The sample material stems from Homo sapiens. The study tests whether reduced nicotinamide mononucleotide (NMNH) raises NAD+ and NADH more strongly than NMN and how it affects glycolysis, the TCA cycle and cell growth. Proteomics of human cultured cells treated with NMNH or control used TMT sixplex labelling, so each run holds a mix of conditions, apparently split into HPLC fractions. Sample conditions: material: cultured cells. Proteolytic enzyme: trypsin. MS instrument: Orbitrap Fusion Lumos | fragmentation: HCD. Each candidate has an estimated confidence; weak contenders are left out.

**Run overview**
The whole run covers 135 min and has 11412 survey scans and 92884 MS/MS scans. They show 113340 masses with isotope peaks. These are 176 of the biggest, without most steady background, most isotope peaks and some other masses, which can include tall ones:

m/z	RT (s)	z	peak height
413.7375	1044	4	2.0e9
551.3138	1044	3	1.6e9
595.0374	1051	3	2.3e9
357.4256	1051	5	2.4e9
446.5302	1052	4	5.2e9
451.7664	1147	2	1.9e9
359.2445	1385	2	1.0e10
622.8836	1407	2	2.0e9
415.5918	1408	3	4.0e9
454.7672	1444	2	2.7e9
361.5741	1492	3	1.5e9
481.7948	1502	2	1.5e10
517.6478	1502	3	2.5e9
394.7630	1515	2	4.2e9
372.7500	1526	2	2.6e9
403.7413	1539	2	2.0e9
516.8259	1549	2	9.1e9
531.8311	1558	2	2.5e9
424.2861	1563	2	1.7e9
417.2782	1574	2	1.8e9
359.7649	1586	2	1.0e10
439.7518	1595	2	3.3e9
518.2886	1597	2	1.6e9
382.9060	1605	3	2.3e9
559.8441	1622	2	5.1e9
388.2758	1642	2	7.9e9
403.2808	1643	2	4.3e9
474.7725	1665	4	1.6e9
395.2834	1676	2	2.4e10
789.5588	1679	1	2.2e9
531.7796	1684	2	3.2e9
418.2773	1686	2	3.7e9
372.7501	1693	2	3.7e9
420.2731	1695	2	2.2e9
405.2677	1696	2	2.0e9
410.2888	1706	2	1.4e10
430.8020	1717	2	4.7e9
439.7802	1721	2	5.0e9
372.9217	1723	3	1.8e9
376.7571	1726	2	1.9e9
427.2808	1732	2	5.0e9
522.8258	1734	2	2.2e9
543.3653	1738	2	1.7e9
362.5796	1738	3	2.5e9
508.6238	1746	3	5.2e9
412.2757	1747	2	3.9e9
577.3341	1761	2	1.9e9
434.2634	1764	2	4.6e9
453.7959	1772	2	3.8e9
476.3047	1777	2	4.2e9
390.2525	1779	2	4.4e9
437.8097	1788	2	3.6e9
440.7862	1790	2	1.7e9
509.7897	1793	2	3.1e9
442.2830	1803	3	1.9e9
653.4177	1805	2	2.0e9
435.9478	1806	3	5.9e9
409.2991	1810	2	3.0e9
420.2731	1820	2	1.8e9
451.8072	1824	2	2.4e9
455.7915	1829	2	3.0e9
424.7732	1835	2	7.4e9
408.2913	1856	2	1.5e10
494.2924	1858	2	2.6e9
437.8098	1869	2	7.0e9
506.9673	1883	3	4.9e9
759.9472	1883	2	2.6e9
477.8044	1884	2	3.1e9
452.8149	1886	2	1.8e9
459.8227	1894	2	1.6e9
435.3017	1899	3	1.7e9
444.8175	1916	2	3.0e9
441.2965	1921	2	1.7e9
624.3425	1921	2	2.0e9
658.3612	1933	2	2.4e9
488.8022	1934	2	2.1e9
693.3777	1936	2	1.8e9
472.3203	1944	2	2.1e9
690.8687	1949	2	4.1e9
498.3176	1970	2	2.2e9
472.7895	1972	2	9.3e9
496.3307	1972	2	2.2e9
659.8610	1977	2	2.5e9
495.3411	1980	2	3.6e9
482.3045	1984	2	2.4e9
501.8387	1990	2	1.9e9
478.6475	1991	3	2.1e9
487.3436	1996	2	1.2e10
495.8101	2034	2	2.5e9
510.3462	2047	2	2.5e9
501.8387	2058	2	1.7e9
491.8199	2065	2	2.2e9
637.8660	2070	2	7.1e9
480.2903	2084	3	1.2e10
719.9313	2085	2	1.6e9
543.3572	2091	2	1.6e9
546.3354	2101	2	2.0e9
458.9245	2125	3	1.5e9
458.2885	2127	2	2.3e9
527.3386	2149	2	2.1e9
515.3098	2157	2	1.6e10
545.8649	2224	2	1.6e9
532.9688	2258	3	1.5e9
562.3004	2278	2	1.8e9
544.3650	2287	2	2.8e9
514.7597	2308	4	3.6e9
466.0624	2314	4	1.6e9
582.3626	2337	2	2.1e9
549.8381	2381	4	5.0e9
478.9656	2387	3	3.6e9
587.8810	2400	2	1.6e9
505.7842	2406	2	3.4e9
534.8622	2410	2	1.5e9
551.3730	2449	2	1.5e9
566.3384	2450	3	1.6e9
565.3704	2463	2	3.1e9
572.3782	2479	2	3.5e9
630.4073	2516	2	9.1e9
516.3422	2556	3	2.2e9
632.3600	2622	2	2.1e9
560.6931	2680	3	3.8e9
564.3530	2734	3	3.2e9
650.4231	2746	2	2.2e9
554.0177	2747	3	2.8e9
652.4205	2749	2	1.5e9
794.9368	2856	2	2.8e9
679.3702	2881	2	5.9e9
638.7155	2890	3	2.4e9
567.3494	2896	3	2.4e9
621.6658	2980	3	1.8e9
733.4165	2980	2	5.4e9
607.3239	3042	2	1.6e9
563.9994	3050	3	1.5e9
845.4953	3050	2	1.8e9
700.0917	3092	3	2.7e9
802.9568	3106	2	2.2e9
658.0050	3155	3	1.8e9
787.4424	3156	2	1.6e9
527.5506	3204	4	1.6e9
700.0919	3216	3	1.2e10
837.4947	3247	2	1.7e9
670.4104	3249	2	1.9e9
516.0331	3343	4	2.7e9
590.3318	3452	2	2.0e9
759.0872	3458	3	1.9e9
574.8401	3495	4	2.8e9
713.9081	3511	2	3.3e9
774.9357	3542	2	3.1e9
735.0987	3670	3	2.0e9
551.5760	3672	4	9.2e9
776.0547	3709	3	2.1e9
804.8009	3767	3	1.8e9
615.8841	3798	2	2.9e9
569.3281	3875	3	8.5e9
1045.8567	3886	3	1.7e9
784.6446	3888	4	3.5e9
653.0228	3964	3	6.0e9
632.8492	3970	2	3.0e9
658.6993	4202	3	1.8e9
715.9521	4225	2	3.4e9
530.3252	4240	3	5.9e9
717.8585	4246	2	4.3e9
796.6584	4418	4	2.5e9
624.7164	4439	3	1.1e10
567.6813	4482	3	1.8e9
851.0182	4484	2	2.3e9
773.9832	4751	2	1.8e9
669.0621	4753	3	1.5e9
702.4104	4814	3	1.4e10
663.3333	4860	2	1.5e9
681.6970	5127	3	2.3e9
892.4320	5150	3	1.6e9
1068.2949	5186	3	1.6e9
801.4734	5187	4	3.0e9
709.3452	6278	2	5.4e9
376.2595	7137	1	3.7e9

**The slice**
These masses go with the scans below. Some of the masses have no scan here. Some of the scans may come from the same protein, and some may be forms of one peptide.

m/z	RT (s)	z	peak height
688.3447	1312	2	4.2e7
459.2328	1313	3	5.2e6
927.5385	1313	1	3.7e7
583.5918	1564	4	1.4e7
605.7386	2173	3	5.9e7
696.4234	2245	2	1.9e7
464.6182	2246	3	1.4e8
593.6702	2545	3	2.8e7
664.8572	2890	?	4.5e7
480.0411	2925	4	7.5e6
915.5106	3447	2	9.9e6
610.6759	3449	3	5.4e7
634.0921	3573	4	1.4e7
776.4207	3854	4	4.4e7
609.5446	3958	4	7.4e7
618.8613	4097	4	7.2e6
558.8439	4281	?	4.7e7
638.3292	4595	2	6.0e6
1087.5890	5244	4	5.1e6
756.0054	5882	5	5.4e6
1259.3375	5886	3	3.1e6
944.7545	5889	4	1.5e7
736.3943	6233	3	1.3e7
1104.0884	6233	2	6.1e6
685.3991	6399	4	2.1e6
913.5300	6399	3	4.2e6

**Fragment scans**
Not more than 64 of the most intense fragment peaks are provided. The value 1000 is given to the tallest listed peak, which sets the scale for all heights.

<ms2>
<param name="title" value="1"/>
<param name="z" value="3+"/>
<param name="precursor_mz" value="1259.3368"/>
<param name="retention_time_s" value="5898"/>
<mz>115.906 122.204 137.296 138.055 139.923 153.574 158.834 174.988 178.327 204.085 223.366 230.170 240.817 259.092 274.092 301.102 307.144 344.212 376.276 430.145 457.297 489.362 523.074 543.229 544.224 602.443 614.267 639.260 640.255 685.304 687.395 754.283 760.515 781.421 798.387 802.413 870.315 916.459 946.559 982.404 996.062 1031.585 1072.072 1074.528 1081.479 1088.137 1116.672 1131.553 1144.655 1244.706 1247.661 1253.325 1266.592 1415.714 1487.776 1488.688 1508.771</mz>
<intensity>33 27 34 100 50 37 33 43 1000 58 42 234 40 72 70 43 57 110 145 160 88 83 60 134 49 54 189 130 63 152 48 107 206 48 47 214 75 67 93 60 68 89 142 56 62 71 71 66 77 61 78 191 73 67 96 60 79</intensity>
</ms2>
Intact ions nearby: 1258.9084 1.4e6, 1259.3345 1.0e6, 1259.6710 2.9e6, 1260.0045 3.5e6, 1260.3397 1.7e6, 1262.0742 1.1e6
What each peak is: y1 +K[+229.1629] at 376.276 | y2 +L at 489.362 | y3 +L at 602.443 | y5 +AS at 760.515 | y7 +AD at 946.559 | y9 +GL at 1116.672 | y14^2 at 996.062 | y15^2 +A at 1031.585 | y16^2 +I at 1088.137 | y17^2 +L at 1144.655 | y23^2 at 1487.776 | b1 +[+229.1629]-N at 344.212 | b2 +L at 457.297 | b4 +TE at 687.395 | b5 +D at 802.413 | b6 +N at 916.459 | b8 +SQ at 1131.553 | b11 +NQD at 1488.688 | b15^2 at 1072.072 | b21^2 at 1415.714 | b23^2 +AD at 1508.771 | prec-H2O^3 at 1253.325 | intact tag at 230.170
Leading candidate: [+229.1629]-NLTEDNSQNQDLIAK[+229.1629]MEEQGLADASLLK[+229.1629] (99%)
Protein: Ataxin-10 (ATXN10, Q9UBB4)

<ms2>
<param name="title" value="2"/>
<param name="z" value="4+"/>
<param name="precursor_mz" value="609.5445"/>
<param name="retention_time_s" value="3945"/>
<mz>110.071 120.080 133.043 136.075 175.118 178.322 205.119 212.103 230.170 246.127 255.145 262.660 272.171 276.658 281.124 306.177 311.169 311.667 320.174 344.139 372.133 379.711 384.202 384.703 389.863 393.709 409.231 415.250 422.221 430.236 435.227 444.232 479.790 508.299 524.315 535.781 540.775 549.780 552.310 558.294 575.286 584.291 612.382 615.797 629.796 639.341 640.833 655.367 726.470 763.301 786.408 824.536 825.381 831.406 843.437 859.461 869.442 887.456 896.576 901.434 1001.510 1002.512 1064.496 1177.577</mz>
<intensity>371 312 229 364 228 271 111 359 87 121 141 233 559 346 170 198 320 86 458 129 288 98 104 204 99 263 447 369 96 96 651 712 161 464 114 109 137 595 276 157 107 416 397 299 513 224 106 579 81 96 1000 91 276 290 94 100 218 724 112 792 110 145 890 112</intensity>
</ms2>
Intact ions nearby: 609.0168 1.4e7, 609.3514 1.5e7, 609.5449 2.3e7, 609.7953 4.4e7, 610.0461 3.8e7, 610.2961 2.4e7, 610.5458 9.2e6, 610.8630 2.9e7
What each peak is: y1 +R at 175.118 | y2 +P at 272.171 | y3 +H at 409.231 | y3^2 at 205.119 | y4 +V at 508.299 | y5 +F at 655.367 | y7 +DM at 901.434 | y8 +Y at 1064.496 | y9 +I at 1177.577 | b2 +[+229.1629]-AN at 415.250 | b3 +H at 552.310 | b3^2 at 276.658 | b4 +S at 639.341 | b4^2 at 320.174 | b5 +F at 786.408 | b5^2 at 393.709 | b6 +T at 887.456 | b6^2 at 444.232 | b8^2 +PN at 549.780 | b9^2 +C[+57.0215] at 629.796 | b12^2 +IYD at 825.381 | y2-NH3 at 255.145 | b4-H2O^2 at 311.169 | b5-H2O^2 at 384.703 | b6-H2O at 869.442 | b6-H2O^2 at 435.227 | b8-H2O^2 at 540.775 | a3 at 524.315 | a6 at 859.461 | int PN at 212.103 | int PNC[+57.0215] at 372.133 | int FVH at 384.202 | imm(H) at 110.071 | imm(F) at 120.080 | imm(C(cam)) at 133.043 | imm(Y) at 136.075 | intact tag at 230.170
Leading candidate: [+229.1629]-ANHSFTPNC[+57.0215]IYDMFVHPR (99%)
Protein: Histone-lysine N-methyltransferase SETD7 (SETD7, Q8WTS6)

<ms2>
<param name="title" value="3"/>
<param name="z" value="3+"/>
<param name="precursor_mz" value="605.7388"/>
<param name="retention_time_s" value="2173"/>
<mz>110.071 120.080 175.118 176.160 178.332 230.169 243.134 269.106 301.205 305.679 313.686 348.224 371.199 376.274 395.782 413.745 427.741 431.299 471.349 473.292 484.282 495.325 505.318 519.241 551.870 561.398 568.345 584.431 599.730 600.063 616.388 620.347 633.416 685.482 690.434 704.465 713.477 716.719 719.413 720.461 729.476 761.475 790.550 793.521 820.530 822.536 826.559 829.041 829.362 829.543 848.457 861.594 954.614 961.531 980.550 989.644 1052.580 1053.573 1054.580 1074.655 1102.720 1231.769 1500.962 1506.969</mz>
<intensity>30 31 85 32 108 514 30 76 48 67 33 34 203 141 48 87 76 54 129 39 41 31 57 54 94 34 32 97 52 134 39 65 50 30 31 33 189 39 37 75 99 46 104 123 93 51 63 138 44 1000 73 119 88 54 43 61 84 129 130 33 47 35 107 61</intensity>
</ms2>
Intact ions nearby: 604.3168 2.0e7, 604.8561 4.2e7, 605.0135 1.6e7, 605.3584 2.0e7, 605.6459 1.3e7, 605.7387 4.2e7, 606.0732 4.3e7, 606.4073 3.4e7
What each peak is: y1 +K[+229.1629] at 376.274 | y3 +GK[+229.1629] at 790.550 | y3^2 at 395.782 | y4 +A at 861.594 | y4^2 at 431.299 | y5 +Q at 989.644 | y5^2 at 495.325 | y6 +L at 1102.720 | y6^2 at 551.870 | y7 +E at 1231.769 | y7^2 at 616.388 | y9^2 +LI at 729.476 | b2 +K[+229.1629]L at 471.349 | b3 +I at 584.431 | b4 +E at 713.477 | b5 +L at 826.559 | b6 +Q at 954.614 | b9^2 +AGK[+229.1629] at 720.461 | a4 at 685.482 | prec-H2O^3 at 599.730 | prec-NH3^3 at 600.063 | intact tag at 230.169
Leading candidate: K[+229.1629]LIELQAGK[+229.1629]K[+229.1629] (90%); alternatively [+229.1629]-KLIELQAGK[+229.1629]K[+229.1629] (5%)
The fragments leave the site open.
Protein: Glucosidase 2 subunit beta (PRKCSH, P14314)

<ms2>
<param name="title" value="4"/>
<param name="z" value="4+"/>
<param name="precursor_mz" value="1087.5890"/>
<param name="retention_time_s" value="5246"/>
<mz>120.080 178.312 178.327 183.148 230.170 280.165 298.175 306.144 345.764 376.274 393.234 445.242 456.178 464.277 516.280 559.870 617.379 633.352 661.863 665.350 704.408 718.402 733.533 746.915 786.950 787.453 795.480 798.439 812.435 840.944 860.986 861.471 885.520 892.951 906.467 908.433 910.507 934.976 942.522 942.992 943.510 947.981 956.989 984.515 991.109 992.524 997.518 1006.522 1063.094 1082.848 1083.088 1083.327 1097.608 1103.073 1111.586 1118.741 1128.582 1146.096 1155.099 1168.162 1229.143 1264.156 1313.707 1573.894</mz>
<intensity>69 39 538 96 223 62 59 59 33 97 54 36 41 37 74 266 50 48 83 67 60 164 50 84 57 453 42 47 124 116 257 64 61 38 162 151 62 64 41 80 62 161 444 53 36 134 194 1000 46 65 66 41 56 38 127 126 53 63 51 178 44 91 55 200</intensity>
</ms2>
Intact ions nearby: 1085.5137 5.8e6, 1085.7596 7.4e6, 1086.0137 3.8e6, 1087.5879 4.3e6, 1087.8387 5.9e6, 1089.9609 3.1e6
What each peak is: y1 +K[+229.1629] at 376.274 | y2 +K[+229.1629] at 733.533 | y6 at 1118.741 | y6^2 at 559.870 | y7^2 +D at 617.379 | y10 +PNE at 1573.894 | y10^2 at 787.453 | y11^2 +F at 860.986 | y12^2 +V at 910.507 | y15^2 +SFA at 1063.094 | y17^2 +PI at 1168.162 | b1 +[+229.1629]-Y at 393.234 | b2 +A at 464.277 | b7 at 908.433 | b8^2 +K[+229.1629] at 633.352 | b9^2 +G at 661.863 | b10^2 +I at 718.402 | b11^2 +G at 746.915 | b12^2 +M at 812.435 | b13^2 +G at 840.944 | b14^2 +M at 906.467 | b15^2 +T at 956.989 | b16^2 +V at 1006.522 | b18^2 +PI at 1111.586 | b19^2 +S at 1155.099 | b21^2 +FA at 1264.156 | b22^2 +V at 1313.707 | b15-H2O^2 at 947.981 | b16-H2O^2 at 997.518 | b18-NH3^2 at 1103.073 | b19-H2O^2 at 1146.096 | prec-H2O^4 at 1082.848 | prec-NH3^4 at 1083.088 | int TVP-H2O at 280.165 | int TVP at 298.175 | int SFA at 306.144 | int PISF at 445.242 | int PISFA at 516.280 | imm(F) at 120.080 | intact tag at 230.170
Leading candidate: [+229.1629]-YAGGTNDK[+229.1629]GIGMGMTVPISFAVFPNEDGSLQK[+229.1629]K[+229.1629] at M+1 (99%)
Protein: Heme-binding protein 1 (HEBP1, Q9NRV9)

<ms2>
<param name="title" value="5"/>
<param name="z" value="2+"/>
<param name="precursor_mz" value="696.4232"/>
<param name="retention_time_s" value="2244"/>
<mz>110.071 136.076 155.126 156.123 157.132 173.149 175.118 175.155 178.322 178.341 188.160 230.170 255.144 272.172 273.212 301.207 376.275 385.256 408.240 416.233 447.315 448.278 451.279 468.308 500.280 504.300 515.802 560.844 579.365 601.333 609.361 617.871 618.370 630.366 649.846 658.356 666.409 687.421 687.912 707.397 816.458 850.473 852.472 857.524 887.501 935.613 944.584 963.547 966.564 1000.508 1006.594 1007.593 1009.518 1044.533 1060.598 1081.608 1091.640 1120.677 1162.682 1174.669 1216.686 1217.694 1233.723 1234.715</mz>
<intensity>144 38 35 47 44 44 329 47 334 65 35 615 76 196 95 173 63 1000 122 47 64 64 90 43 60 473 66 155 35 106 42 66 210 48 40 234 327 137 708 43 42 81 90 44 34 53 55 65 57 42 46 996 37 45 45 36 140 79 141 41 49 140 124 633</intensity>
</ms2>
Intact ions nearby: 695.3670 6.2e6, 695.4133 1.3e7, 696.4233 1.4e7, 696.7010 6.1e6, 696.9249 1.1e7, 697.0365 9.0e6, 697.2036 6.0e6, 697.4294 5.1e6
What each peak is: y1 +R at 175.118 | y2 +P at 272.172 | y3 +L at 385.256 | y4 +D at 500.280 | y6 +SK[+229.1629] at 944.584 | y7 +F at 1091.640 | b1 +[+229.1629]-A at 301.207 | b2 +F at 448.278 | b5 +SK[+229.1629]D at 1007.593 | b5^2 at 504.300 | b6 +L at 1120.677 | b6^2 at 560.844 | b7^2 +P at 609.361 | y2-NH3 at 255.144 | a1 at 273.212 | prec-H2O^2 at 687.421 | prec-NH3^2 at 687.912 | int FSK[+229.1629]D at 707.397 | intact tag at 230.170
Leading candidate: [+229.1629]-AFSK[+229.1629]DLPR (99%)
Protein: Mitochondrial-processing peptidase subunit beta (PMPCB, O75439)

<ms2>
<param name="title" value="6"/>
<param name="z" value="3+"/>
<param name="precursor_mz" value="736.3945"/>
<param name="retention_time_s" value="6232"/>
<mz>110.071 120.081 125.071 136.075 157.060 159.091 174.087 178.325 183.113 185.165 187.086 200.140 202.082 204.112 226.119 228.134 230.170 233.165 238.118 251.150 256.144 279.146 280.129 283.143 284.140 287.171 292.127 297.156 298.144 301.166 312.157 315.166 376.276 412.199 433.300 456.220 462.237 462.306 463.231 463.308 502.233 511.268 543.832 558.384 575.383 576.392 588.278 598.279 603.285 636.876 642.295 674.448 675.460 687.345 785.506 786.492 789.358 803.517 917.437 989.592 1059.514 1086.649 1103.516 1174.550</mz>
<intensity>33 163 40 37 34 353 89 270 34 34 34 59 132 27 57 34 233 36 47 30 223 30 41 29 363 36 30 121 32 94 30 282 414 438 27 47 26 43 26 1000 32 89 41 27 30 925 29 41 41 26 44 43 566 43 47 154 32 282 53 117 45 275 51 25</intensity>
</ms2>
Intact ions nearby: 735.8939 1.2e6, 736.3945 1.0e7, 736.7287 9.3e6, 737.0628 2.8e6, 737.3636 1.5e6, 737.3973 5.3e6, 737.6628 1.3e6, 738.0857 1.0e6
What each peak is: y1 +K[+229.1629] at 376.276 | y2 +S at 463.308 | y3 +L at 576.392 | y4 +V at 675.460 | y5 +Q at 803.517 | y6 +W at 989.592 | y7 +P at 1086.649 | y7^2 at 543.832 | y8^2 +W at 636.876 | b2 +NS at 202.082 | b3 +L at 315.166 | b4 +F at 462.237 | y3-H2O at 558.384 | y5-H2O at 785.506 | y5-NH3 at 786.492 | b3-H2O at 297.156 | b5-NH3 at 502.233 | b6-H2O at 588.278 | b7-H2O at 687.345 | b9-H2O at 917.437 | b10-H2O at 1103.516 | a2 at 174.087 | a3 at 287.171 | int QV-CO at 200.140 | int QV at 228.134 | int WP-CO at 256.144 | int WP at 284.140 | int FGS at 292.127 | int PWQ at 412.199 | int PWQV at 511.268 | int WPWQ at 598.279 | imm(F) at 120.081 | imm(W) at 159.091 | intact tag at 230.170
Leading candidate: NSLFGSVETWPWQVLSK[+229.1629] (99%)
Protein: Heme-binding protein 1 (HEBP1, Q9NRV9)

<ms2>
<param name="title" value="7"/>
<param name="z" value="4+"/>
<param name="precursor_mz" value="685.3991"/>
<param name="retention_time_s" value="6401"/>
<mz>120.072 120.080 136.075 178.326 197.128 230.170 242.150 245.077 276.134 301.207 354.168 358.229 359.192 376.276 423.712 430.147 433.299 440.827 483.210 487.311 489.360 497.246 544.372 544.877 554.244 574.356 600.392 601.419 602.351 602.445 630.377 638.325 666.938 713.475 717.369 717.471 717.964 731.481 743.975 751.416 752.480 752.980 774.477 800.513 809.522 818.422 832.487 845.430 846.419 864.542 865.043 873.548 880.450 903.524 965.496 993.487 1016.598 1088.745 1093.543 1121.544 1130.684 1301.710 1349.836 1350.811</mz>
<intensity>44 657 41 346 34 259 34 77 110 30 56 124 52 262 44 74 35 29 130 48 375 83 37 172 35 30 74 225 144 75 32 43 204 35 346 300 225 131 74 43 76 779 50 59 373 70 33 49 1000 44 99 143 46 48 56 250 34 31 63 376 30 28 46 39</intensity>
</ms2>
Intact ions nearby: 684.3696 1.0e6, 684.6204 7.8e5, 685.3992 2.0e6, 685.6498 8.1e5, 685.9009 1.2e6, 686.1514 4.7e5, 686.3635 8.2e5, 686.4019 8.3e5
What each peak is: y1 +K[+229.1629] at 376.276 | y2 +L at 489.360 | y3 +I at 602.445 | y4 +E at 731.481 | y5 +K[+229.1629] at 1088.745 | y5^2 at 544.877 | y6^2 +L at 601.419 | y7^2 +M at 666.938 | y8^2 +T at 717.471 | y9^2 +A at 752.980 | y10^2 +I at 809.522 | y11^2 +Q at 873.548 | b1 +[+229.1629]-A at 301.207 | b2 +G at 358.229 | b4 +PF at 602.351 | b5 +D at 717.369 | b6 +E at 846.419 | b7 +F at 993.487 | b8 +Q at 1121.544 | y4-H2O at 713.475 | y9-H2O^2 at 743.975 | y10-H2O^2 at 800.513 | y11-H2O^2 at 864.542 | y11-NH3^2 at 865.043 | a4 at 574.356 | a6 at 818.422 | a7 at 965.496 | int QI at 242.150 | int DE at 245.077 | int FQ at 276.134 | int K[+229.1629]E at 487.311 | int LK[+229.1629]E at 600.392 | imm(F) at 120.080 | intact tag at 230.170
Leading candidate: [+229.1629]-AGPFDEFQIATMLK[+229.1629]EILK[+229.1629] (99%)
Protein: Serine/threonine-protein kinase 26 (STK26, Q9P289)

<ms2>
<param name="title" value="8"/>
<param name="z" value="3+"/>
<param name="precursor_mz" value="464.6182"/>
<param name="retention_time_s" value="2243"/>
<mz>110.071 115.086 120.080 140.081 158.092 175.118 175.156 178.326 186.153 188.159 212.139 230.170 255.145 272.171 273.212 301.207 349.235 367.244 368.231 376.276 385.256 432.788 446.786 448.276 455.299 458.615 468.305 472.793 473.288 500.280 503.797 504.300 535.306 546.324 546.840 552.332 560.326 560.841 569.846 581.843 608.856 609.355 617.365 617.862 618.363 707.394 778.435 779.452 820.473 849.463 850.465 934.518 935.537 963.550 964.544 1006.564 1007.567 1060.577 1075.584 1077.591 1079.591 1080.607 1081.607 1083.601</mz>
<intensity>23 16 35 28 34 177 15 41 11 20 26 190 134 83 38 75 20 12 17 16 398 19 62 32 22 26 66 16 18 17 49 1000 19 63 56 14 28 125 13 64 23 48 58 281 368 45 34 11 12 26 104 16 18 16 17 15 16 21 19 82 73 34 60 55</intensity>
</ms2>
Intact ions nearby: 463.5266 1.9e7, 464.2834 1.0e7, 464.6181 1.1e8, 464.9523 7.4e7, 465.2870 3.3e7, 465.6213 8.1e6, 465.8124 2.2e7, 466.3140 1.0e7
The same neutral mass as scan 5, in a different charge state and at about the same time. The peaks in common include scan 5's b1, b2, b5^2, b6^2, y1, y2, y3 and y4.
What each peak is: y1 +R at 175.118 | y2 +P at 272.171 | y3 +L at 385.256 | y4 +D at 500.280 | y6^2 +SK[+229.1629] at 472.793 | y7^2 +F at 546.324 | b1 +[+229.1629]-A at 301.207 | b2 +F at 448.276 | b3 +S at 535.306 | b4^2 +K[+229.1629] at 446.786 | b5^2 +D at 504.300 | b6^2 +L at 560.841 | y1-NH3 at 158.092 | y2-NH3 at 255.145 | y3-H2O at 367.244 | y3-NH3 at 368.231 | b6-NH3^2 at 552.332 | a1 at 273.212 | prec-H2O^3 at 458.615 | int SK[+229.1629]D at 560.326 | int FSK[+229.1629]D at 707.394 | imm(F) at 120.080 | intact tag at 230.170
Leading candidate: [+229.1629]-AFSK[+229.1629]DLPR (99%)
Protein: Mitochondrial-processing peptidase subunit beta (PMPCB, O75439)

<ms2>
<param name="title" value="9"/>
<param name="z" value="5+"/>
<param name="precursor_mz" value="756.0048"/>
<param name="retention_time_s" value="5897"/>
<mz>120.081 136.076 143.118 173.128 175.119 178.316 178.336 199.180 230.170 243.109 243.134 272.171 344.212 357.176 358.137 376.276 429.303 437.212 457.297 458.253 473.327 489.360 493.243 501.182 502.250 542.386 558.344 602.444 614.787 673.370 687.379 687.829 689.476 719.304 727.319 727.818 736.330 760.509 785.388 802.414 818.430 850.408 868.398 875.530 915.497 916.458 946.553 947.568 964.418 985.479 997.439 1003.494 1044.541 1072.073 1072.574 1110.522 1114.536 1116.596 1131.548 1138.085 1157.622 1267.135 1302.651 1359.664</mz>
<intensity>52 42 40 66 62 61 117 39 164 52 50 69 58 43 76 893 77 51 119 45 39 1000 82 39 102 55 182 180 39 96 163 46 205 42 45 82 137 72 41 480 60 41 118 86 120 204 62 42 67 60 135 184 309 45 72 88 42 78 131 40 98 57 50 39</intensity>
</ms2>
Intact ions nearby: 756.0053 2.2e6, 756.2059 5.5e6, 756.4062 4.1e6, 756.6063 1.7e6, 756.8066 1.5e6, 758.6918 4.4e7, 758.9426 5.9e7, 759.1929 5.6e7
Same neutral mass as scan 1, in a different charge state and at about the same time. Recurring here: that scan's b5, b6, b8, b15^2, y1, y2, y3 and y5.
What each peak is: y1 +K[+229.1629] at 376.276 | y2 +L at 489.360 | y3 +L at 602.444 | y4 +S at 689.476 | y5 +A at 760.509 | b1 +[+229.1629]-N at 344.212 | b2 +L at 457.297 | b3 +T at 558.344 | b5 +ED at 802.414 | b6 +N at 916.458 | b7 +S at 1003.494 | b8 +Q at 1131.548 | b15^2 at 1072.073 | b5-NH3 at 785.388 | b7-H2O at 985.479 | a2 at 429.303 | int QN at 243.109 | int QDL at 357.176 | int NQD at 358.137 | int IAK[+229.1629] at 542.386 | intact tag at 230.170 | b15^2 M+1 at 1072.574
Leading candidate: [+229.1629]-NLTEDNSQNQDLIAK[+229.1629]MEEQGLADASLLK[+229.1629] (99%)
Protein: Ataxin-10 (ATXN10, Q9UBB4)

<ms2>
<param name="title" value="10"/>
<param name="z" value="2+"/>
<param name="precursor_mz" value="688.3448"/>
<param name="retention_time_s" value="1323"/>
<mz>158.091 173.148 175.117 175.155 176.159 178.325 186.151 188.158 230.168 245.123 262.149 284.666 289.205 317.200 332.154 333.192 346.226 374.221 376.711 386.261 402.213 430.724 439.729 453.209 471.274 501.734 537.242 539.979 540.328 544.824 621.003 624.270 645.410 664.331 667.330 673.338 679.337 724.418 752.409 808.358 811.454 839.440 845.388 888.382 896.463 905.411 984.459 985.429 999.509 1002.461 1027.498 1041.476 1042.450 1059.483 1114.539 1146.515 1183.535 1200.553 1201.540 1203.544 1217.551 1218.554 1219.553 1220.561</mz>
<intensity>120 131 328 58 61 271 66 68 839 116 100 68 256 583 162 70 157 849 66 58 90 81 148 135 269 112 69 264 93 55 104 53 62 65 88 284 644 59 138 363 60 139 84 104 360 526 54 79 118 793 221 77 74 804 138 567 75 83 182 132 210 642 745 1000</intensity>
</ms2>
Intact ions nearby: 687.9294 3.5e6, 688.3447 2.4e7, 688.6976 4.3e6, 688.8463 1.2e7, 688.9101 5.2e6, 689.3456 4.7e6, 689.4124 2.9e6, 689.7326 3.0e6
What each peak is: y1 +R at 175.117 | y2 +S at 262.149 | y5 +GMS at 537.242 | y6 +S at 624.270 | y8 +PS at 808.358 | y9 +P at 905.411 | y9^2 at 453.209 | y10 +P at 1002.461 | y10^2 at 501.734 | y11 +G at 1059.483 | b1 +[+229.1629]-S at 317.200 | b2 +G at 374.221 | b3 +P at 471.274 | b6 +PPS at 752.409 | b7 +S at 839.440 | b8 +G at 896.463 | b9 +M at 1027.498 | b10 +S at 1114.539 | y1-NH3 at 158.091 | y2-NH3 at 245.123 | y3-NH3 at 332.154 | y9-NH3 at 888.382 | y10-H2O at 984.459 | y10-NH3 at 985.429 | y11-H2O at 1041.476 | y11-NH3 at 1042.450 | a1 at 289.205 | a2 at 346.226 | a6 at 724.418 | a9 at 999.509 | prec-H2O^2 at 679.337 | intact tag at 230.168
Leading candidate: [+229.1629]-SGPPPSSGMSSR (99%)
Protein: RNA-binding protein 12 (RBM12, Q9NTZ6)

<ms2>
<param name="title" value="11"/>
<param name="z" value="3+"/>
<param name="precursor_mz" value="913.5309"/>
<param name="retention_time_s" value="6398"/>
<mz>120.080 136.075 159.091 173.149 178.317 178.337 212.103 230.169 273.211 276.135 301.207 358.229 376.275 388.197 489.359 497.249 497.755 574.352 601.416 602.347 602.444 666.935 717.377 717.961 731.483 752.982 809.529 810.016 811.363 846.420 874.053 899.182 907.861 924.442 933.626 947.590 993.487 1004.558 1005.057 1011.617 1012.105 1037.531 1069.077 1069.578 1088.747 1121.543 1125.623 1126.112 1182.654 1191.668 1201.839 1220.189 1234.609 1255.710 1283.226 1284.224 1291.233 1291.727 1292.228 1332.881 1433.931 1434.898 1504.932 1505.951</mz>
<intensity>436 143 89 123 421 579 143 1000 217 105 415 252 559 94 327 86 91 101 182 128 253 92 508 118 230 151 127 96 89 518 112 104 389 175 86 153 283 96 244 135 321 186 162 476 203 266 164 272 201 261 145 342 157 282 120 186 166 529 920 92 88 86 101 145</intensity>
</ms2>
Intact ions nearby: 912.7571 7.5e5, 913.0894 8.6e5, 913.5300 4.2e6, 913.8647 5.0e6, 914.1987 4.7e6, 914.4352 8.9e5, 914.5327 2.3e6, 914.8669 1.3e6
The same neutral mass as scan 7, in a different charge state and at about the same time. Shared peaks include that scan's y2, y3, y4, y5, y6^2, y7^2, y9^2 and y10^2.
What each peak is: y1 +K[+229.1629] at 376.275 | y2 +L at 489.359 | y3 +I at 602.444 | y4 +E at 731.483 | y5 +K[+229.1629] at 1088.747 | y6 +L at 1201.839 | y6^2 at 601.416 | y7 +M at 1332.881 | y7^2 at 666.935 | y8 +T at 1433.931 | y9 +A at 1504.932 | y9^2 at 752.982 | y10^2 +I at 809.529 | y13^2 +EFQ at 1011.617 | b1 +[+229.1629]-A at 301.207 | b2 +G at 358.229 | b4 +PF at 602.347 | b5 +D at 717.377 | b6 +E at 846.420 | b7 +F at 993.487 | b8 +Q at 1121.543 | b9 +I at 1234.609 | b14^2 at 1004.558 | b15^2 +E at 1069.077 | b16^2 +I at 1125.623 | y16-NH3^2 at 1182.654 | a1 at 273.211 | a4 at 574.352 | prec-NH3^3 at 907.861 | int FQ at 276.135 | imm(F) at 120.080 | intact tag at 230.169
Leading candidate: [+229.1629]-AGPFDEFQIATMLK[+229.1629]EILK[+229.1629] (99%)
Protein: Serine/threonine-protein kinase 26 (STK26, Q9P289)

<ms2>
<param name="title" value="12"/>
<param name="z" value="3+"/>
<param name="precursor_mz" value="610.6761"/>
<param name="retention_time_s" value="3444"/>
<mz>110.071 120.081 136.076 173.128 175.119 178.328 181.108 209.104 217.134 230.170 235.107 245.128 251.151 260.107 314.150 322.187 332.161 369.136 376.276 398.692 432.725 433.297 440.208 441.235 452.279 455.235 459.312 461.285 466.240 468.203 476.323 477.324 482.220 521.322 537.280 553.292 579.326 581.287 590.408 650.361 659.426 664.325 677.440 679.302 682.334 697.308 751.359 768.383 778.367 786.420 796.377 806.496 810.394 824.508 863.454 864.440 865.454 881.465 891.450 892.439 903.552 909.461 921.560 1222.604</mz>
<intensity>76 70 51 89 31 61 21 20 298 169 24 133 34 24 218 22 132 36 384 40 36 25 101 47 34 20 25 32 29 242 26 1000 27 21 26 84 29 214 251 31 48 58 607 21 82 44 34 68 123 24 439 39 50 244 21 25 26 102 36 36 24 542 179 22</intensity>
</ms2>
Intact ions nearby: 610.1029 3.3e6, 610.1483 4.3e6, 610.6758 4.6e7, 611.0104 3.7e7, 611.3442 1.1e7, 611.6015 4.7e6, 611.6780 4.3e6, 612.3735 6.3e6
What each peak is: y1 +K[+229.1629] at 376.276 | y2 +T at 477.324 | y3 +I at 590.408 | y4 +S at 677.440 | y5 +F at 824.508 | y6 +P at 921.560 | y6^2 at 461.285 | b2 +VC[+57.0215] at 260.107 | b4 +AH at 468.203 | b5 +I at 581.287 | b6 +T at 682.334 | b7 +N at 796.377 | b7^2 at 398.692 | b8 +I at 909.461 | b8^2 at 455.235 | y2-H2O at 459.312 | y4-H2O at 659.426 | y5-H2O at 806.496 | y6-H2O at 903.552 | y6-H2O^2 at 452.279 | b6-H2O at 664.325 | b7-H2O at 778.367 | b8-H2O at 891.450 | b8-NH3 at 892.439 | b11-H2O at 1222.604 | a4 at 440.208 | a5 at 553.292 | a7 at 768.383 | a8 at 881.465 | int AH-CO at 181.108 | int AH at 209.104 | int PF-CO at 217.134 | int FS at 235.107 | int PF at 245.128 | int HI at 251.151 | int PFS-H2O at 314.150 | int AHI at 322.187 | int PFS at 332.161 | int C[+57.0215]AH at 369.136 | int HITN at 466.240 | int C[+57.0215]AHI at 482.220 | imm(H) at 110.071 | imm(F) at 120.081 | intact tag at 230.170
Leading candidate: VC[+57.0215]AHITNIPFSITK[+229.1629] (99%)
Protein: RNA-binding protein 12 (RBM12, Q9NTZ6)

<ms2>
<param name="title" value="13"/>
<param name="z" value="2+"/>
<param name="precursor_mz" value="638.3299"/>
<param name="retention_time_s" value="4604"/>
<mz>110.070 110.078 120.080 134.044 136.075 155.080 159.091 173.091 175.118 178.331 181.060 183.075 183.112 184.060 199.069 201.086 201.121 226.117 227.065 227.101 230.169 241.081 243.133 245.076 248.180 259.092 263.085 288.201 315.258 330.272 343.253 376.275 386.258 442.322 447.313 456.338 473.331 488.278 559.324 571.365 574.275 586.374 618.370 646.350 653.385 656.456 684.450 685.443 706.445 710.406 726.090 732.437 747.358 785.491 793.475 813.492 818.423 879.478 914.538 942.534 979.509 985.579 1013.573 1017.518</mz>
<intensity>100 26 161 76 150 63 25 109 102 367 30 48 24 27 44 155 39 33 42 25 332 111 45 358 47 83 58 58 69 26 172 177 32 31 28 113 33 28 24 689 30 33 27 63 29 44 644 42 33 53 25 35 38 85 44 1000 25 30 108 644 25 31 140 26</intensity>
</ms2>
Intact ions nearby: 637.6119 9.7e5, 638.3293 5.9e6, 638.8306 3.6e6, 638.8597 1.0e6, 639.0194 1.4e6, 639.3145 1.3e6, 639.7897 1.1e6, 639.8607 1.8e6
What each peak is: y1 +D at 134.044 | y2 +E at 263.085 | b1 +[+229.1629]-I at 343.253 | b2 +I at 456.338 | b3 +D at 571.365 | b4 +L at 684.450 | b5 +E at 813.492 | b6 +E at 942.534 | b7 +A at 1013.573 | y2-H2O at 245.076 | a1 at 315.258 | a4 at 656.456 | a6 at 914.538 | a7 at 985.579 | int EA-CO at 173.091 | int EA-H2O at 183.075 | int EA at 201.086 | int EE-H2O at 241.081 | int LE at 243.133 | int EE at 259.092 | intact tag at 230.169
Leading candidate: [+229.1629]-IIDLEEAED (99%)
Protein: Serine/threonine-protein kinase 26 (STK26, Q9P289) (or a close relative)

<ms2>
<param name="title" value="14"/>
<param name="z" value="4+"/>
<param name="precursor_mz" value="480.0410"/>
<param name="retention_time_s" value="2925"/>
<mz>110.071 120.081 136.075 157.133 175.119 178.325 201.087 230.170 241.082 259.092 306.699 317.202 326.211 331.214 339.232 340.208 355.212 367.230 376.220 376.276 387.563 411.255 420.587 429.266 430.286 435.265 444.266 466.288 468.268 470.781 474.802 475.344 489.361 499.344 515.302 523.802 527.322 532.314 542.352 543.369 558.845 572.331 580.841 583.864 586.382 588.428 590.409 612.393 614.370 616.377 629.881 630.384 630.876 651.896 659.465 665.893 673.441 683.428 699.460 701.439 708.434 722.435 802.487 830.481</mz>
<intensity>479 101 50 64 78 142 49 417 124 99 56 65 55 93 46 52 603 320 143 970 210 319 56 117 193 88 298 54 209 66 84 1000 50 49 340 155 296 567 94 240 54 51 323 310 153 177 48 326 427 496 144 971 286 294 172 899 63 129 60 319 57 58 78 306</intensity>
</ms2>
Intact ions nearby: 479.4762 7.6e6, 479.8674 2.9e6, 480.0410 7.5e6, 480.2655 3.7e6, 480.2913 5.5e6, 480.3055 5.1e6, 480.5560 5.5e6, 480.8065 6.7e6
What each peak is: y1 +R at 175.119 | y4 +HVG at 468.268 | y6^2 +K[+229.1629]D at 470.781 | y7^2 +L at 527.322 | y8^2 +L at 583.864 | y9^3 +H at 435.265 | b2 +[+229.1629]-VD at 444.266 | b3 +A at 515.302 | b4 +V at 614.370 | b5^2 +H at 376.220 | imm(H) at 110.071 | intact tag at 230.170
Leading candidate: [+229.1629]-VDAVHLLK[+229.1629]DHVGR (99%)
Protein: RNA-binding protein 12 (RBM12, Q9NTZ6)

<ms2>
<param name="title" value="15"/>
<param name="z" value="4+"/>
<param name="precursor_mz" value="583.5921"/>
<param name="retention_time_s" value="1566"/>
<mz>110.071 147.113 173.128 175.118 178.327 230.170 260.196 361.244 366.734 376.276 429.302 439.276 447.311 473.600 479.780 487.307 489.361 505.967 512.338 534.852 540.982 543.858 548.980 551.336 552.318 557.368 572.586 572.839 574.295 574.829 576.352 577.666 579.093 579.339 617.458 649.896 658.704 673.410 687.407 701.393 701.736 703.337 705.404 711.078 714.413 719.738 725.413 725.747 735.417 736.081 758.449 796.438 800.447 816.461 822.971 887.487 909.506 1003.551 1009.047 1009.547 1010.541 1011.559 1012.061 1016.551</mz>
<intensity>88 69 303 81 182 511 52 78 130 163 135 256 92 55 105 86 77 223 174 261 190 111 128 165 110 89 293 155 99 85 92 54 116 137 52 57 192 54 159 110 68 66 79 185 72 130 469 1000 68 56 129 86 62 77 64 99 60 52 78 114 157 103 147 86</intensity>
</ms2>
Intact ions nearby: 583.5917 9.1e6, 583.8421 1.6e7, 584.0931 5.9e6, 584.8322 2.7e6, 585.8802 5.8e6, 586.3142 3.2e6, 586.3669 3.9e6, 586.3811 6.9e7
What each peak is: y1 +K[+229.1629] at 376.276 | y2 +A at 447.311 | y3 +E at 576.352 | y4^2 +R at 366.734 | y6^2 +PE at 479.780 | y7^3 +K[+229.1629] at 439.276 | y9^2 +AE at 758.449 | y9^3 at 505.967 | y10^2 +E at 822.971 | y10^3 at 548.980 | y12^3 +K[+229.1629]E at 711.078 | b5 at 816.461 | b6 +A at 887.487 | b7 +E at 1016.551 | b8^2 +K[+229.1629] at 687.407 | b10^2 +PE at 800.447 | y2-H2O at 429.302 | y7-NH3^2 at 649.896 | y8-NH3^2 at 714.413 | a2 at 173.128 | prec-H2O^4 at 579.093 | prec-NH3^4 at 579.339 | intact tag at 230.170
Leading candidate: TVK[+229.1629]EEAEK[+229.1629]PEREAK[+229.1629] (99%)
Protein: Glucosidase 2 subunit beta (PRKCSH, P14314)

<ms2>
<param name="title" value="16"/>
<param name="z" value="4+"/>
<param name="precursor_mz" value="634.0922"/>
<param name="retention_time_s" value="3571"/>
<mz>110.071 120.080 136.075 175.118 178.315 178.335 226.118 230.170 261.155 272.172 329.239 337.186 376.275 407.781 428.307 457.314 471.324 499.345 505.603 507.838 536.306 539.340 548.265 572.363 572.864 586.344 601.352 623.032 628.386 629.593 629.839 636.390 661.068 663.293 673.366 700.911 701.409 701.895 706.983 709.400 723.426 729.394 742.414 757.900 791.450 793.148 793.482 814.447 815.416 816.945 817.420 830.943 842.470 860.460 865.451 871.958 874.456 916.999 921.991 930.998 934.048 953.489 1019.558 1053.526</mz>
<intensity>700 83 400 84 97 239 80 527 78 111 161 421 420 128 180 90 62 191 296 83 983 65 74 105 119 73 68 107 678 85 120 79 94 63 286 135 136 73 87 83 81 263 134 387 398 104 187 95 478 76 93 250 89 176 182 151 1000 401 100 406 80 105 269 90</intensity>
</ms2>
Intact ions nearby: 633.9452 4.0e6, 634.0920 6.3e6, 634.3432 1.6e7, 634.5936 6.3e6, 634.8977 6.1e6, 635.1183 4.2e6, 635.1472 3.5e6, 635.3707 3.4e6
What each peak is: y1 +K[+229.1629] at 376.275 | y2 +C[+57.0215] at 536.306 | y3 +H at 673.366 | y3^2 at 337.186 | y10^2 at 729.394 | y11^2 +G at 757.900 | y11^3 at 505.603 | y12^2 +N[+0.9840] at 815.416 | y13^2 +L at 871.958 | y14^2 +Y at 953.489 | y16^2 +AE at 1053.526 | b1 +[+229.1629]-V at 329.239 | b2 +V at 428.307 | b3 +A at 499.345 | b4 +E at 628.386 | b5 +Y at 791.450 | b7 +LN[+0.9840] at 1019.558 | b11^2 at 701.895 | b13^2 +EE at 830.943 | b14^2 +S at 874.456 | b15^2 +I at 930.998 | b14-H2O^2 at 865.451 | b15-H2O^2 at 921.991 | prec-H2O^4 at 629.593 | prec-NH3^4 at 629.839 | imm(H) at 110.071 | imm(Y) at 136.075 | intact tag at 230.170
Leading candidate: [+229.1629]-VVAEYLN[+0.9840]GAVREESIHC[+57.0215]K[+229.1629] (99%)
Protein: Isoform 4 of Large ribosomal subunit protein mL43 (MRPL43, Q8N983-4) (or a close relative)

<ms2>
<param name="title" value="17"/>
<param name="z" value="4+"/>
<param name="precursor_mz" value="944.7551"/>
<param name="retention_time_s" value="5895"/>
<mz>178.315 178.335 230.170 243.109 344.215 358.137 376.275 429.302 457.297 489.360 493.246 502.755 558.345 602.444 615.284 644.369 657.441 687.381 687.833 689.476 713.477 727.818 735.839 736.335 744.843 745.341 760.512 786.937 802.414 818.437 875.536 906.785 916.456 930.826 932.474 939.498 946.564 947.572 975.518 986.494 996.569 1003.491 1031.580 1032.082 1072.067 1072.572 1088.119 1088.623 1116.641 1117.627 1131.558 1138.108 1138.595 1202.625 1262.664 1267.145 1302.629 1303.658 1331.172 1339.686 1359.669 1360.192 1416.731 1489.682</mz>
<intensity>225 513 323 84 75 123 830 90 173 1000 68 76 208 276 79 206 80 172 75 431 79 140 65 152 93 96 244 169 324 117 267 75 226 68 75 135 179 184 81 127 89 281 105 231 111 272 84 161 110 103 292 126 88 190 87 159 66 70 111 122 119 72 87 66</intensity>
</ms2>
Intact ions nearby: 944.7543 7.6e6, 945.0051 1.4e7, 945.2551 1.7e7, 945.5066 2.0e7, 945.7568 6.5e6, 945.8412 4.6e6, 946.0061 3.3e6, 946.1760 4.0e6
The same neutral mass as scan 1, at another charge and at about the same time. Shared peaks include scan 1's b15^2, y1, y2, y3, y5, y7, y15^2 and y16^2.
What each peak is: y1 +K[+229.1629] at 376.275 | y2 +L at 489.360 | y3 +L at 602.444 | y4 +S at 689.476 | y5 +A at 760.512 | y6 +D at 875.536 | y7 +A at 946.564 | y15^2 at 1031.580 | y16^2 +I at 1088.119 | b1 +[+229.1629]-N at 344.215 | b2 +L at 457.297 | b3 +T at 558.345 | b4 +E at 687.381 | b5 +D at 802.414 | b6 +N at 916.456 | b7 +S at 1003.491 | b8 +Q at 1131.558 | b15^2 at 1072.067 | a2 at 429.302 | int QN at 243.109 | int NQD at 358.137 | intact tag at 230.170 | y7 M+1 at 947.572 | y15^2 M+1 at 1032.082 | b15^2 M+1 at 1072.572 | y16^2 M+1 at 1088.623
Leading candidate: [+229.1629]-NLTEDNSQNQDLIAK[+229.1629]MEEQGLADASLLK[+229.1629] (99%)
Protein: Ataxin-10 (ATXN10, Q9UBB4)

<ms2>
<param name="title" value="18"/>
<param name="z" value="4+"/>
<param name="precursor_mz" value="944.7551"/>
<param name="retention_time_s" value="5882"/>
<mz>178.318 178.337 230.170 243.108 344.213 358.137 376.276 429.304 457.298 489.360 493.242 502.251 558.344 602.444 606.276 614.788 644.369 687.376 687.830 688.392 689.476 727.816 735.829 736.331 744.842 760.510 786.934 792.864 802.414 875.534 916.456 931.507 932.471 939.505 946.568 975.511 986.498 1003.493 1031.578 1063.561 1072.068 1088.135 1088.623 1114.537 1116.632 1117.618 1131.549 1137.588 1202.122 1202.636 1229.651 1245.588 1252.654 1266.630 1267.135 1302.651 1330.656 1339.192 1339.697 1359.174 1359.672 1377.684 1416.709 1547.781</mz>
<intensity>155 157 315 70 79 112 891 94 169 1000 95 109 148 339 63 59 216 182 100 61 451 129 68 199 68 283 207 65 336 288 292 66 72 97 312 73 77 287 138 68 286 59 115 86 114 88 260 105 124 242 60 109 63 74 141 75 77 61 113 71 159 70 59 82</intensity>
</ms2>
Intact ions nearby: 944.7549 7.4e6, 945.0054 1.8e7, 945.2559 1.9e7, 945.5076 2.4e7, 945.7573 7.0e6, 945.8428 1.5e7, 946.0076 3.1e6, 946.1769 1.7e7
The same precursor as scan 17 and at about the same time. Recurring here: scan 17's y2, y3, y4, y5, y6, y7, y15^2 and y16^2.
What each peak is: y1 +K[+229.1629] at 376.276 | y2 +L at 489.360 | y3 +L at 602.444 | y4 +S at 689.476 | y5 +A at 760.510 | y6 +D at 875.534 | y7 +A at 946.568 | y15^2 at 1031.578 | y16^2 +I at 1088.135 | b1 +[+229.1629]-N at 344.213 | b2 +L at 457.298 | b3 +T at 558.344 | b4 +E at 687.376 | b5 +D at 802.414 | b6 +N at 916.456 | b7 +S at 1003.493 | b8 +Q at 1131.549 | b9 +N at 1245.588 | b15^2 at 1072.068 | b16^2 +M at 1137.588 | b17^2 +E at 1202.122 | b18^2 +E at 1266.630 | b19^2 +Q at 1330.656 | b20^2 +G at 1359.174 | b8-NH3 at 1114.537 | b15-NH3^2 at 1063.561 | a2 at 429.304 | int QN at 243.108 | int NQD at 358.137 | intact tag at 230.170 | b18^2 M+1 at 1267.135 | b20^2 M+1 at 1359.672
Leading candidate: [+229.1629]-NLTEDNSQNQDLIAK[+229.1629]MEEQGLADASLLK[+229.1629] (99%)
Protein: Ataxin-10 (ATXN10, Q9UBB4)

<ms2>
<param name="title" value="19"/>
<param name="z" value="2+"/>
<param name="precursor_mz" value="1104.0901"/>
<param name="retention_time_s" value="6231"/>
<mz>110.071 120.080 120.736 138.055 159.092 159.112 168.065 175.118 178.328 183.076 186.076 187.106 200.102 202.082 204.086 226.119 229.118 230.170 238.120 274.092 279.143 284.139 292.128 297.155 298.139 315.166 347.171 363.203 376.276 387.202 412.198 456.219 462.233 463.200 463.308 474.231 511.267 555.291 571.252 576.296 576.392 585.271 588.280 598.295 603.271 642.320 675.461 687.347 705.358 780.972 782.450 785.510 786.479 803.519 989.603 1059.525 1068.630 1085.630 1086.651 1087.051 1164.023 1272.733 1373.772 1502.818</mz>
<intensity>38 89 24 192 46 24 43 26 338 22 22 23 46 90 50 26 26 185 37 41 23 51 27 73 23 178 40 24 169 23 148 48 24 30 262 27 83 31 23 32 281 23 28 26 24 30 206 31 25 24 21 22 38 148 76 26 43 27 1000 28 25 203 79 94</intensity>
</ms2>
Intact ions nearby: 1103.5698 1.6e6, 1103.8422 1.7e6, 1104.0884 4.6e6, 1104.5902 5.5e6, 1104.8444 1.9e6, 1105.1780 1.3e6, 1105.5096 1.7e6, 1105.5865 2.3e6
The same neutral mass as scan 6, at another charge and at about the same time. Recurring here: that scan's b4, y1, y2, y3, y4, y5, y6 and y7.
What each peak is: y1 +K[+229.1629] at 376.276 | y2 +S at 463.308 | y3 +L at 576.392 | y4 +V at 675.461 | y5 +Q at 803.519 | y6 +W at 989.603 | y7 +P at 1086.651 | y8 +W at 1272.733 | y9 +T at 1373.772 | y10 +E at 1502.818 | b2 +NS at 202.082 | b3 +L at 315.166 | b4 +F at 462.233 | b7 +GSV at 705.358 | y5-H2O at 785.510 | b3-H2O at 297.155 | b3-NH3 at 298.139 | b6-H2O at 588.280 | b7-H2O at 687.347 | int SV-CO at 159.112 | int SV at 187.106 | int VE at 229.118 | int WP at 284.139 | int FGS at 292.128 | int PWQ at 412.198 | int PWQV at 511.267 | imm(F) at 120.080 | imm(W) at 159.092 | intact tag at 230.170
Leading candidate: NSLFGSVETWPWQVLSK[+229.1629] (99%)
Protein: Heme-binding protein 1 (HEBP1, Q9NRV9)

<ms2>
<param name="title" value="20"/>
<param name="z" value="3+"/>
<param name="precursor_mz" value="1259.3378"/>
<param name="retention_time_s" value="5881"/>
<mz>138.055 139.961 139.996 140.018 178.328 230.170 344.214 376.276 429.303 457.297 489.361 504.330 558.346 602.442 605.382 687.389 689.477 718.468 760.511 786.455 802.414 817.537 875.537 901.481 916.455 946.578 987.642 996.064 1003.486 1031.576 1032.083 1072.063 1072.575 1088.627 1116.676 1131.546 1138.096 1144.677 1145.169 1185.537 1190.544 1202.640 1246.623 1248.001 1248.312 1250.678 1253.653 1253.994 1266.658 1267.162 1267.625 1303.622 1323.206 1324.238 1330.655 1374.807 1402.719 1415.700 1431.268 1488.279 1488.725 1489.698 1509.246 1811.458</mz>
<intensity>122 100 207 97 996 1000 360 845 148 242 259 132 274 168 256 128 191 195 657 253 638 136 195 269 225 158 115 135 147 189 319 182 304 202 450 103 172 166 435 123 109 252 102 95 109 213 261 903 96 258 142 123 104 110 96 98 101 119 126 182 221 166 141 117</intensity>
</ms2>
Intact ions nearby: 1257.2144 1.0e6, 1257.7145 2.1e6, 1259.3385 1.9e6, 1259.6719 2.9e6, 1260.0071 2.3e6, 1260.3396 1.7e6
The same neutral mass as scan 17, at another charge and at about the same time. Recurring here: that scan's y1, y2, y3, y4, y5, y6, y7 and y15^2.
What each peak is: y1 +K[+229.1629] at 376.276 | y2 +L at 489.361 | y3 +L at 602.442 | y4 +S at 689.477 | y5 +A at 760.511 | y6 +D at 875.537 | y7 +A at 946.578 | y9 +GL at 1116.676 | y14^2 at 996.064 | y15^2 +A at 1031.576 | y17^2 +LI at 1144.677 | y20^2 +NQD at 1323.206 | b1 +[+229.1629]-N at 344.214 | b2 +L at 457.297 | b3 +T at 558.346 | b4 +E at 687.389 | b5 +D at 802.414 | b6 +N at 916.455 | b7 +S at 1003.486 | b8 +Q at 1131.546 | b15^2 at 1072.063 | b18^2 +MEE at 1266.658 | b19^2 +Q at 1330.655 | b21^2 +GL at 1415.700 | a2 at 429.303 | prec-NH3^3 at 1253.653 | intact tag at 230.170 | y15^2 M+1 at 1032.083 | y17^2 M+1 at 1145.169 | prec-NH3^3 M+1 at 1253.994 | b18^2 M+1 at 1267.162
Leading candidate: [+229.1629]-NLTEDNSQNQDLIAK[+229.1629]MEEQGLADASLLK[+229.1629] (99%)
Protein: Ataxin-10 (ATXN10, Q9UBB4)
Likely co-fragmented peptide: [+229.1629]-LGGTIDDC[+57.0215]ELVEGLVLTQK[+229.1629] (2+, m/z 1259.70): y2 at 504.330 | y3 at 605.382 | y4 at 718.468 | b6 at 786.455 | y5 at 817.537 | b7 at 901.481 | y7 at 987.642

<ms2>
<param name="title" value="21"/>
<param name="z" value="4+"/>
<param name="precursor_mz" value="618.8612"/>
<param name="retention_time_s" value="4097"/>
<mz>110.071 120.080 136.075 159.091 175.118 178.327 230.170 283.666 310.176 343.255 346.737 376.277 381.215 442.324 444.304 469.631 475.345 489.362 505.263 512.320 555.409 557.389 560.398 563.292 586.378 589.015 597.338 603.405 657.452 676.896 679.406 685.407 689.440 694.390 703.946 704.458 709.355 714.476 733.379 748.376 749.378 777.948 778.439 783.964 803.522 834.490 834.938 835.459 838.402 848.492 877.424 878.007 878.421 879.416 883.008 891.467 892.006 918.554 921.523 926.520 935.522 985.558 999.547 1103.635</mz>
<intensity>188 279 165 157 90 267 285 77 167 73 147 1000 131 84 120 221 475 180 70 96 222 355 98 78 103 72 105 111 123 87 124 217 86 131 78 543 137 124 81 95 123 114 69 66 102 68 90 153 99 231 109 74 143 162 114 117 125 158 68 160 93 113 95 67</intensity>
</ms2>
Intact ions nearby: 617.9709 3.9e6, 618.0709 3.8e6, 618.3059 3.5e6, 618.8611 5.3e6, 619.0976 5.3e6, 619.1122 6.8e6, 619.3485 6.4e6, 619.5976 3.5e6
What each peak is: none
Leading candidate: no peptide assigned

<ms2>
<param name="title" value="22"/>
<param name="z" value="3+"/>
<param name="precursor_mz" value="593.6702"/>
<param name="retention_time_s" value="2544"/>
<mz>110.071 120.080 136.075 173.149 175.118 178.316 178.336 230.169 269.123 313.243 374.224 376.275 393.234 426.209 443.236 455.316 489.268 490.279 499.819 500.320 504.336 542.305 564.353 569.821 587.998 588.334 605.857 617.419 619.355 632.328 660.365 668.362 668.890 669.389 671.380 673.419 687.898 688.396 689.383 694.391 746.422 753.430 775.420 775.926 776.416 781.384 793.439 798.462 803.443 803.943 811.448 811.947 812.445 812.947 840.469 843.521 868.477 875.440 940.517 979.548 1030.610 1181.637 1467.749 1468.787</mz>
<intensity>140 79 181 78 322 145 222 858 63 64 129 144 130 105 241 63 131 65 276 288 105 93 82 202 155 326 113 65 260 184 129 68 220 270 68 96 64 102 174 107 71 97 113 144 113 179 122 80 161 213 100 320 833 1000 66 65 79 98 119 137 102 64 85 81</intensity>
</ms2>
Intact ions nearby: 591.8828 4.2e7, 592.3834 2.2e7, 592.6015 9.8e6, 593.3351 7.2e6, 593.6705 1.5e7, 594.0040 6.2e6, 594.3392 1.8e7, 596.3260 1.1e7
What each peak is: y1 +R at 175.118 | y4 +PGN at 443.236 | y5 +V at 542.305 | y7^2 +K[+229.1629]V at 499.819 | b1 +[+229.1629]-Y at 393.234 | b5^2 at 569.821 | b6^2 +V at 619.355 | b7^2 +V at 668.890 | y4-NH3 at 426.209 | prec-NH3^3 at 587.998 | int PGN at 269.123 | imm(Y) at 136.075 | intact tag at 230.169 | y7^2 M+1 at 500.320 | prec-NH3^3 M+1 at 588.334 | b7^2 M+1 at 669.389
Leading candidate: [+229.1629]-YLC[+57.0215]DK[+229.1629]VVPGNR (99%)
Protein: DNA replication licensing factor MCM5 (MCM5, P33992)

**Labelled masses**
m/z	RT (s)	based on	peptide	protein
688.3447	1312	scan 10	[+229.1629]-SGPPPSSGMSSR	RBM12
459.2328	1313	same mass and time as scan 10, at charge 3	[+229.1629]-SGPPPSSGMSSR	RBM12
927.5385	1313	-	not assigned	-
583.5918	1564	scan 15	TVK[+229.1629]EEAEK[+229.1629]PEREAK[+229.1629]	PRKCSH
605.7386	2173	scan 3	K[+229.1629]LIELQAGK[+229.1629]K[+229.1629] (site uncertain)	PRKCSH
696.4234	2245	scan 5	[+229.1629]-AFSK[+229.1629]DLPR	PMPCB
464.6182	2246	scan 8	[+229.1629]-AFSK[+229.1629]DLPR	PMPCB
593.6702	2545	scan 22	[+229.1629]-YLC[+57.0215]DK[+229.1629]VVPGNR	MCM5
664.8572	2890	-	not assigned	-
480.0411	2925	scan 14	[+229.1629]-VDAVHLLK[+229.1629]DHVGR	RBM12
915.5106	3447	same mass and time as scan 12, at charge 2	VC[+57.0215]AHITNIPFSITK[+229.1629]	RBM12
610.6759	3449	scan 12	VC[+57.0215]AHITNIPFSITK[+229.1629]	RBM12
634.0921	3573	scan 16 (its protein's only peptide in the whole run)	[+229.1629]-VVAEYLN[+0.9840]GAVREESIHC[+57.0215]K[+229.1629]	MRPL43 (or a close relative) (rests on one peptide)
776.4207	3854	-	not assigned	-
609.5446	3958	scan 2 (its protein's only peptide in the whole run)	[+229.1629]-ANHSFTPNC[+57.0215]IYDMFVHPR	SETD7 (rests on one peptide)
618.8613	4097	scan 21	not assigned	-
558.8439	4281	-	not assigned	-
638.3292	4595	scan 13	[+229.1629]-IIDLEEAED	STK26 (or a close relative)
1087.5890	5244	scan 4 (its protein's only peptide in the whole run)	[+229.1629]-YAGGTNDK[+229.1629]GIGMGMTVPISFAVFPNEDGSLQK[+229.1629]K[+229.1629] at M+1	HEBP1 (rests on one peptide)
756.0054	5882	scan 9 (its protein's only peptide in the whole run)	[+229.1629]-NLTEDNSQNQDLIAK[+229.1629]MEEQGLADASLLK[+229.1629]	ATXN10 (rests on one peptide)
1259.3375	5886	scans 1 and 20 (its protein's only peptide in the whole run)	[+229.1629]-NLTEDNSQNQDLIAK[+229.1629]MEEQGLADASLLK[+229.1629]	ATXN10 (rests on one peptide)
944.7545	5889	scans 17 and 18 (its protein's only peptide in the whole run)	[+229.1629]-NLTEDNSQNQDLIAK[+229.1629]MEEQGLADASLLK[+229.1629]	ATXN10 (rests on one peptide)
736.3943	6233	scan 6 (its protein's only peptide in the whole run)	NSLFGSVETWPWQVLSK[+229.1629]	HEBP1 (rests on one peptide)
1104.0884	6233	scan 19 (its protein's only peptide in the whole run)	NSLFGSVETWPWQVLSK[+229.1629]	HEBP1 (rests on one peptide)
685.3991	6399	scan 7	[+229.1629]-AGPFDEFQIATMLK[+229.1629]EILK[+229.1629]	STK26
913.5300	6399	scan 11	[+229.1629]-AGPFDEFQIATMLK[+229.1629]EILK[+229.1629]	STK26

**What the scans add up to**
- Scans 3 and 15: 2 peptides of Glucosidase 2 subunit beta (PRKCSH, P14314). These scans cover residues 158-167 and 178-191 of its 528 residues.
- Scans 4, 6 and 19: 2 peptides of Heme-binding protein 1 (HEBP1, Q9NRV9). These scans cover residues 7-23 and 65-97 of its 189 residues.
- Scans 7, 11 and 13: 2 peptides of Serine/threonine-protein kinase 26 (STK26, Q9P289). These scans cover residues 54-62 and 113-130 of its 416 residues. 1 of the peptides could also come from a close relative.
- Scans 10, 12 and 14: 3 peptides of RNA-binding protein 12 (RBM12, Q9NTZ6). These scans cover residues 105-116, 329-341 and 544-557 of its 932 residues.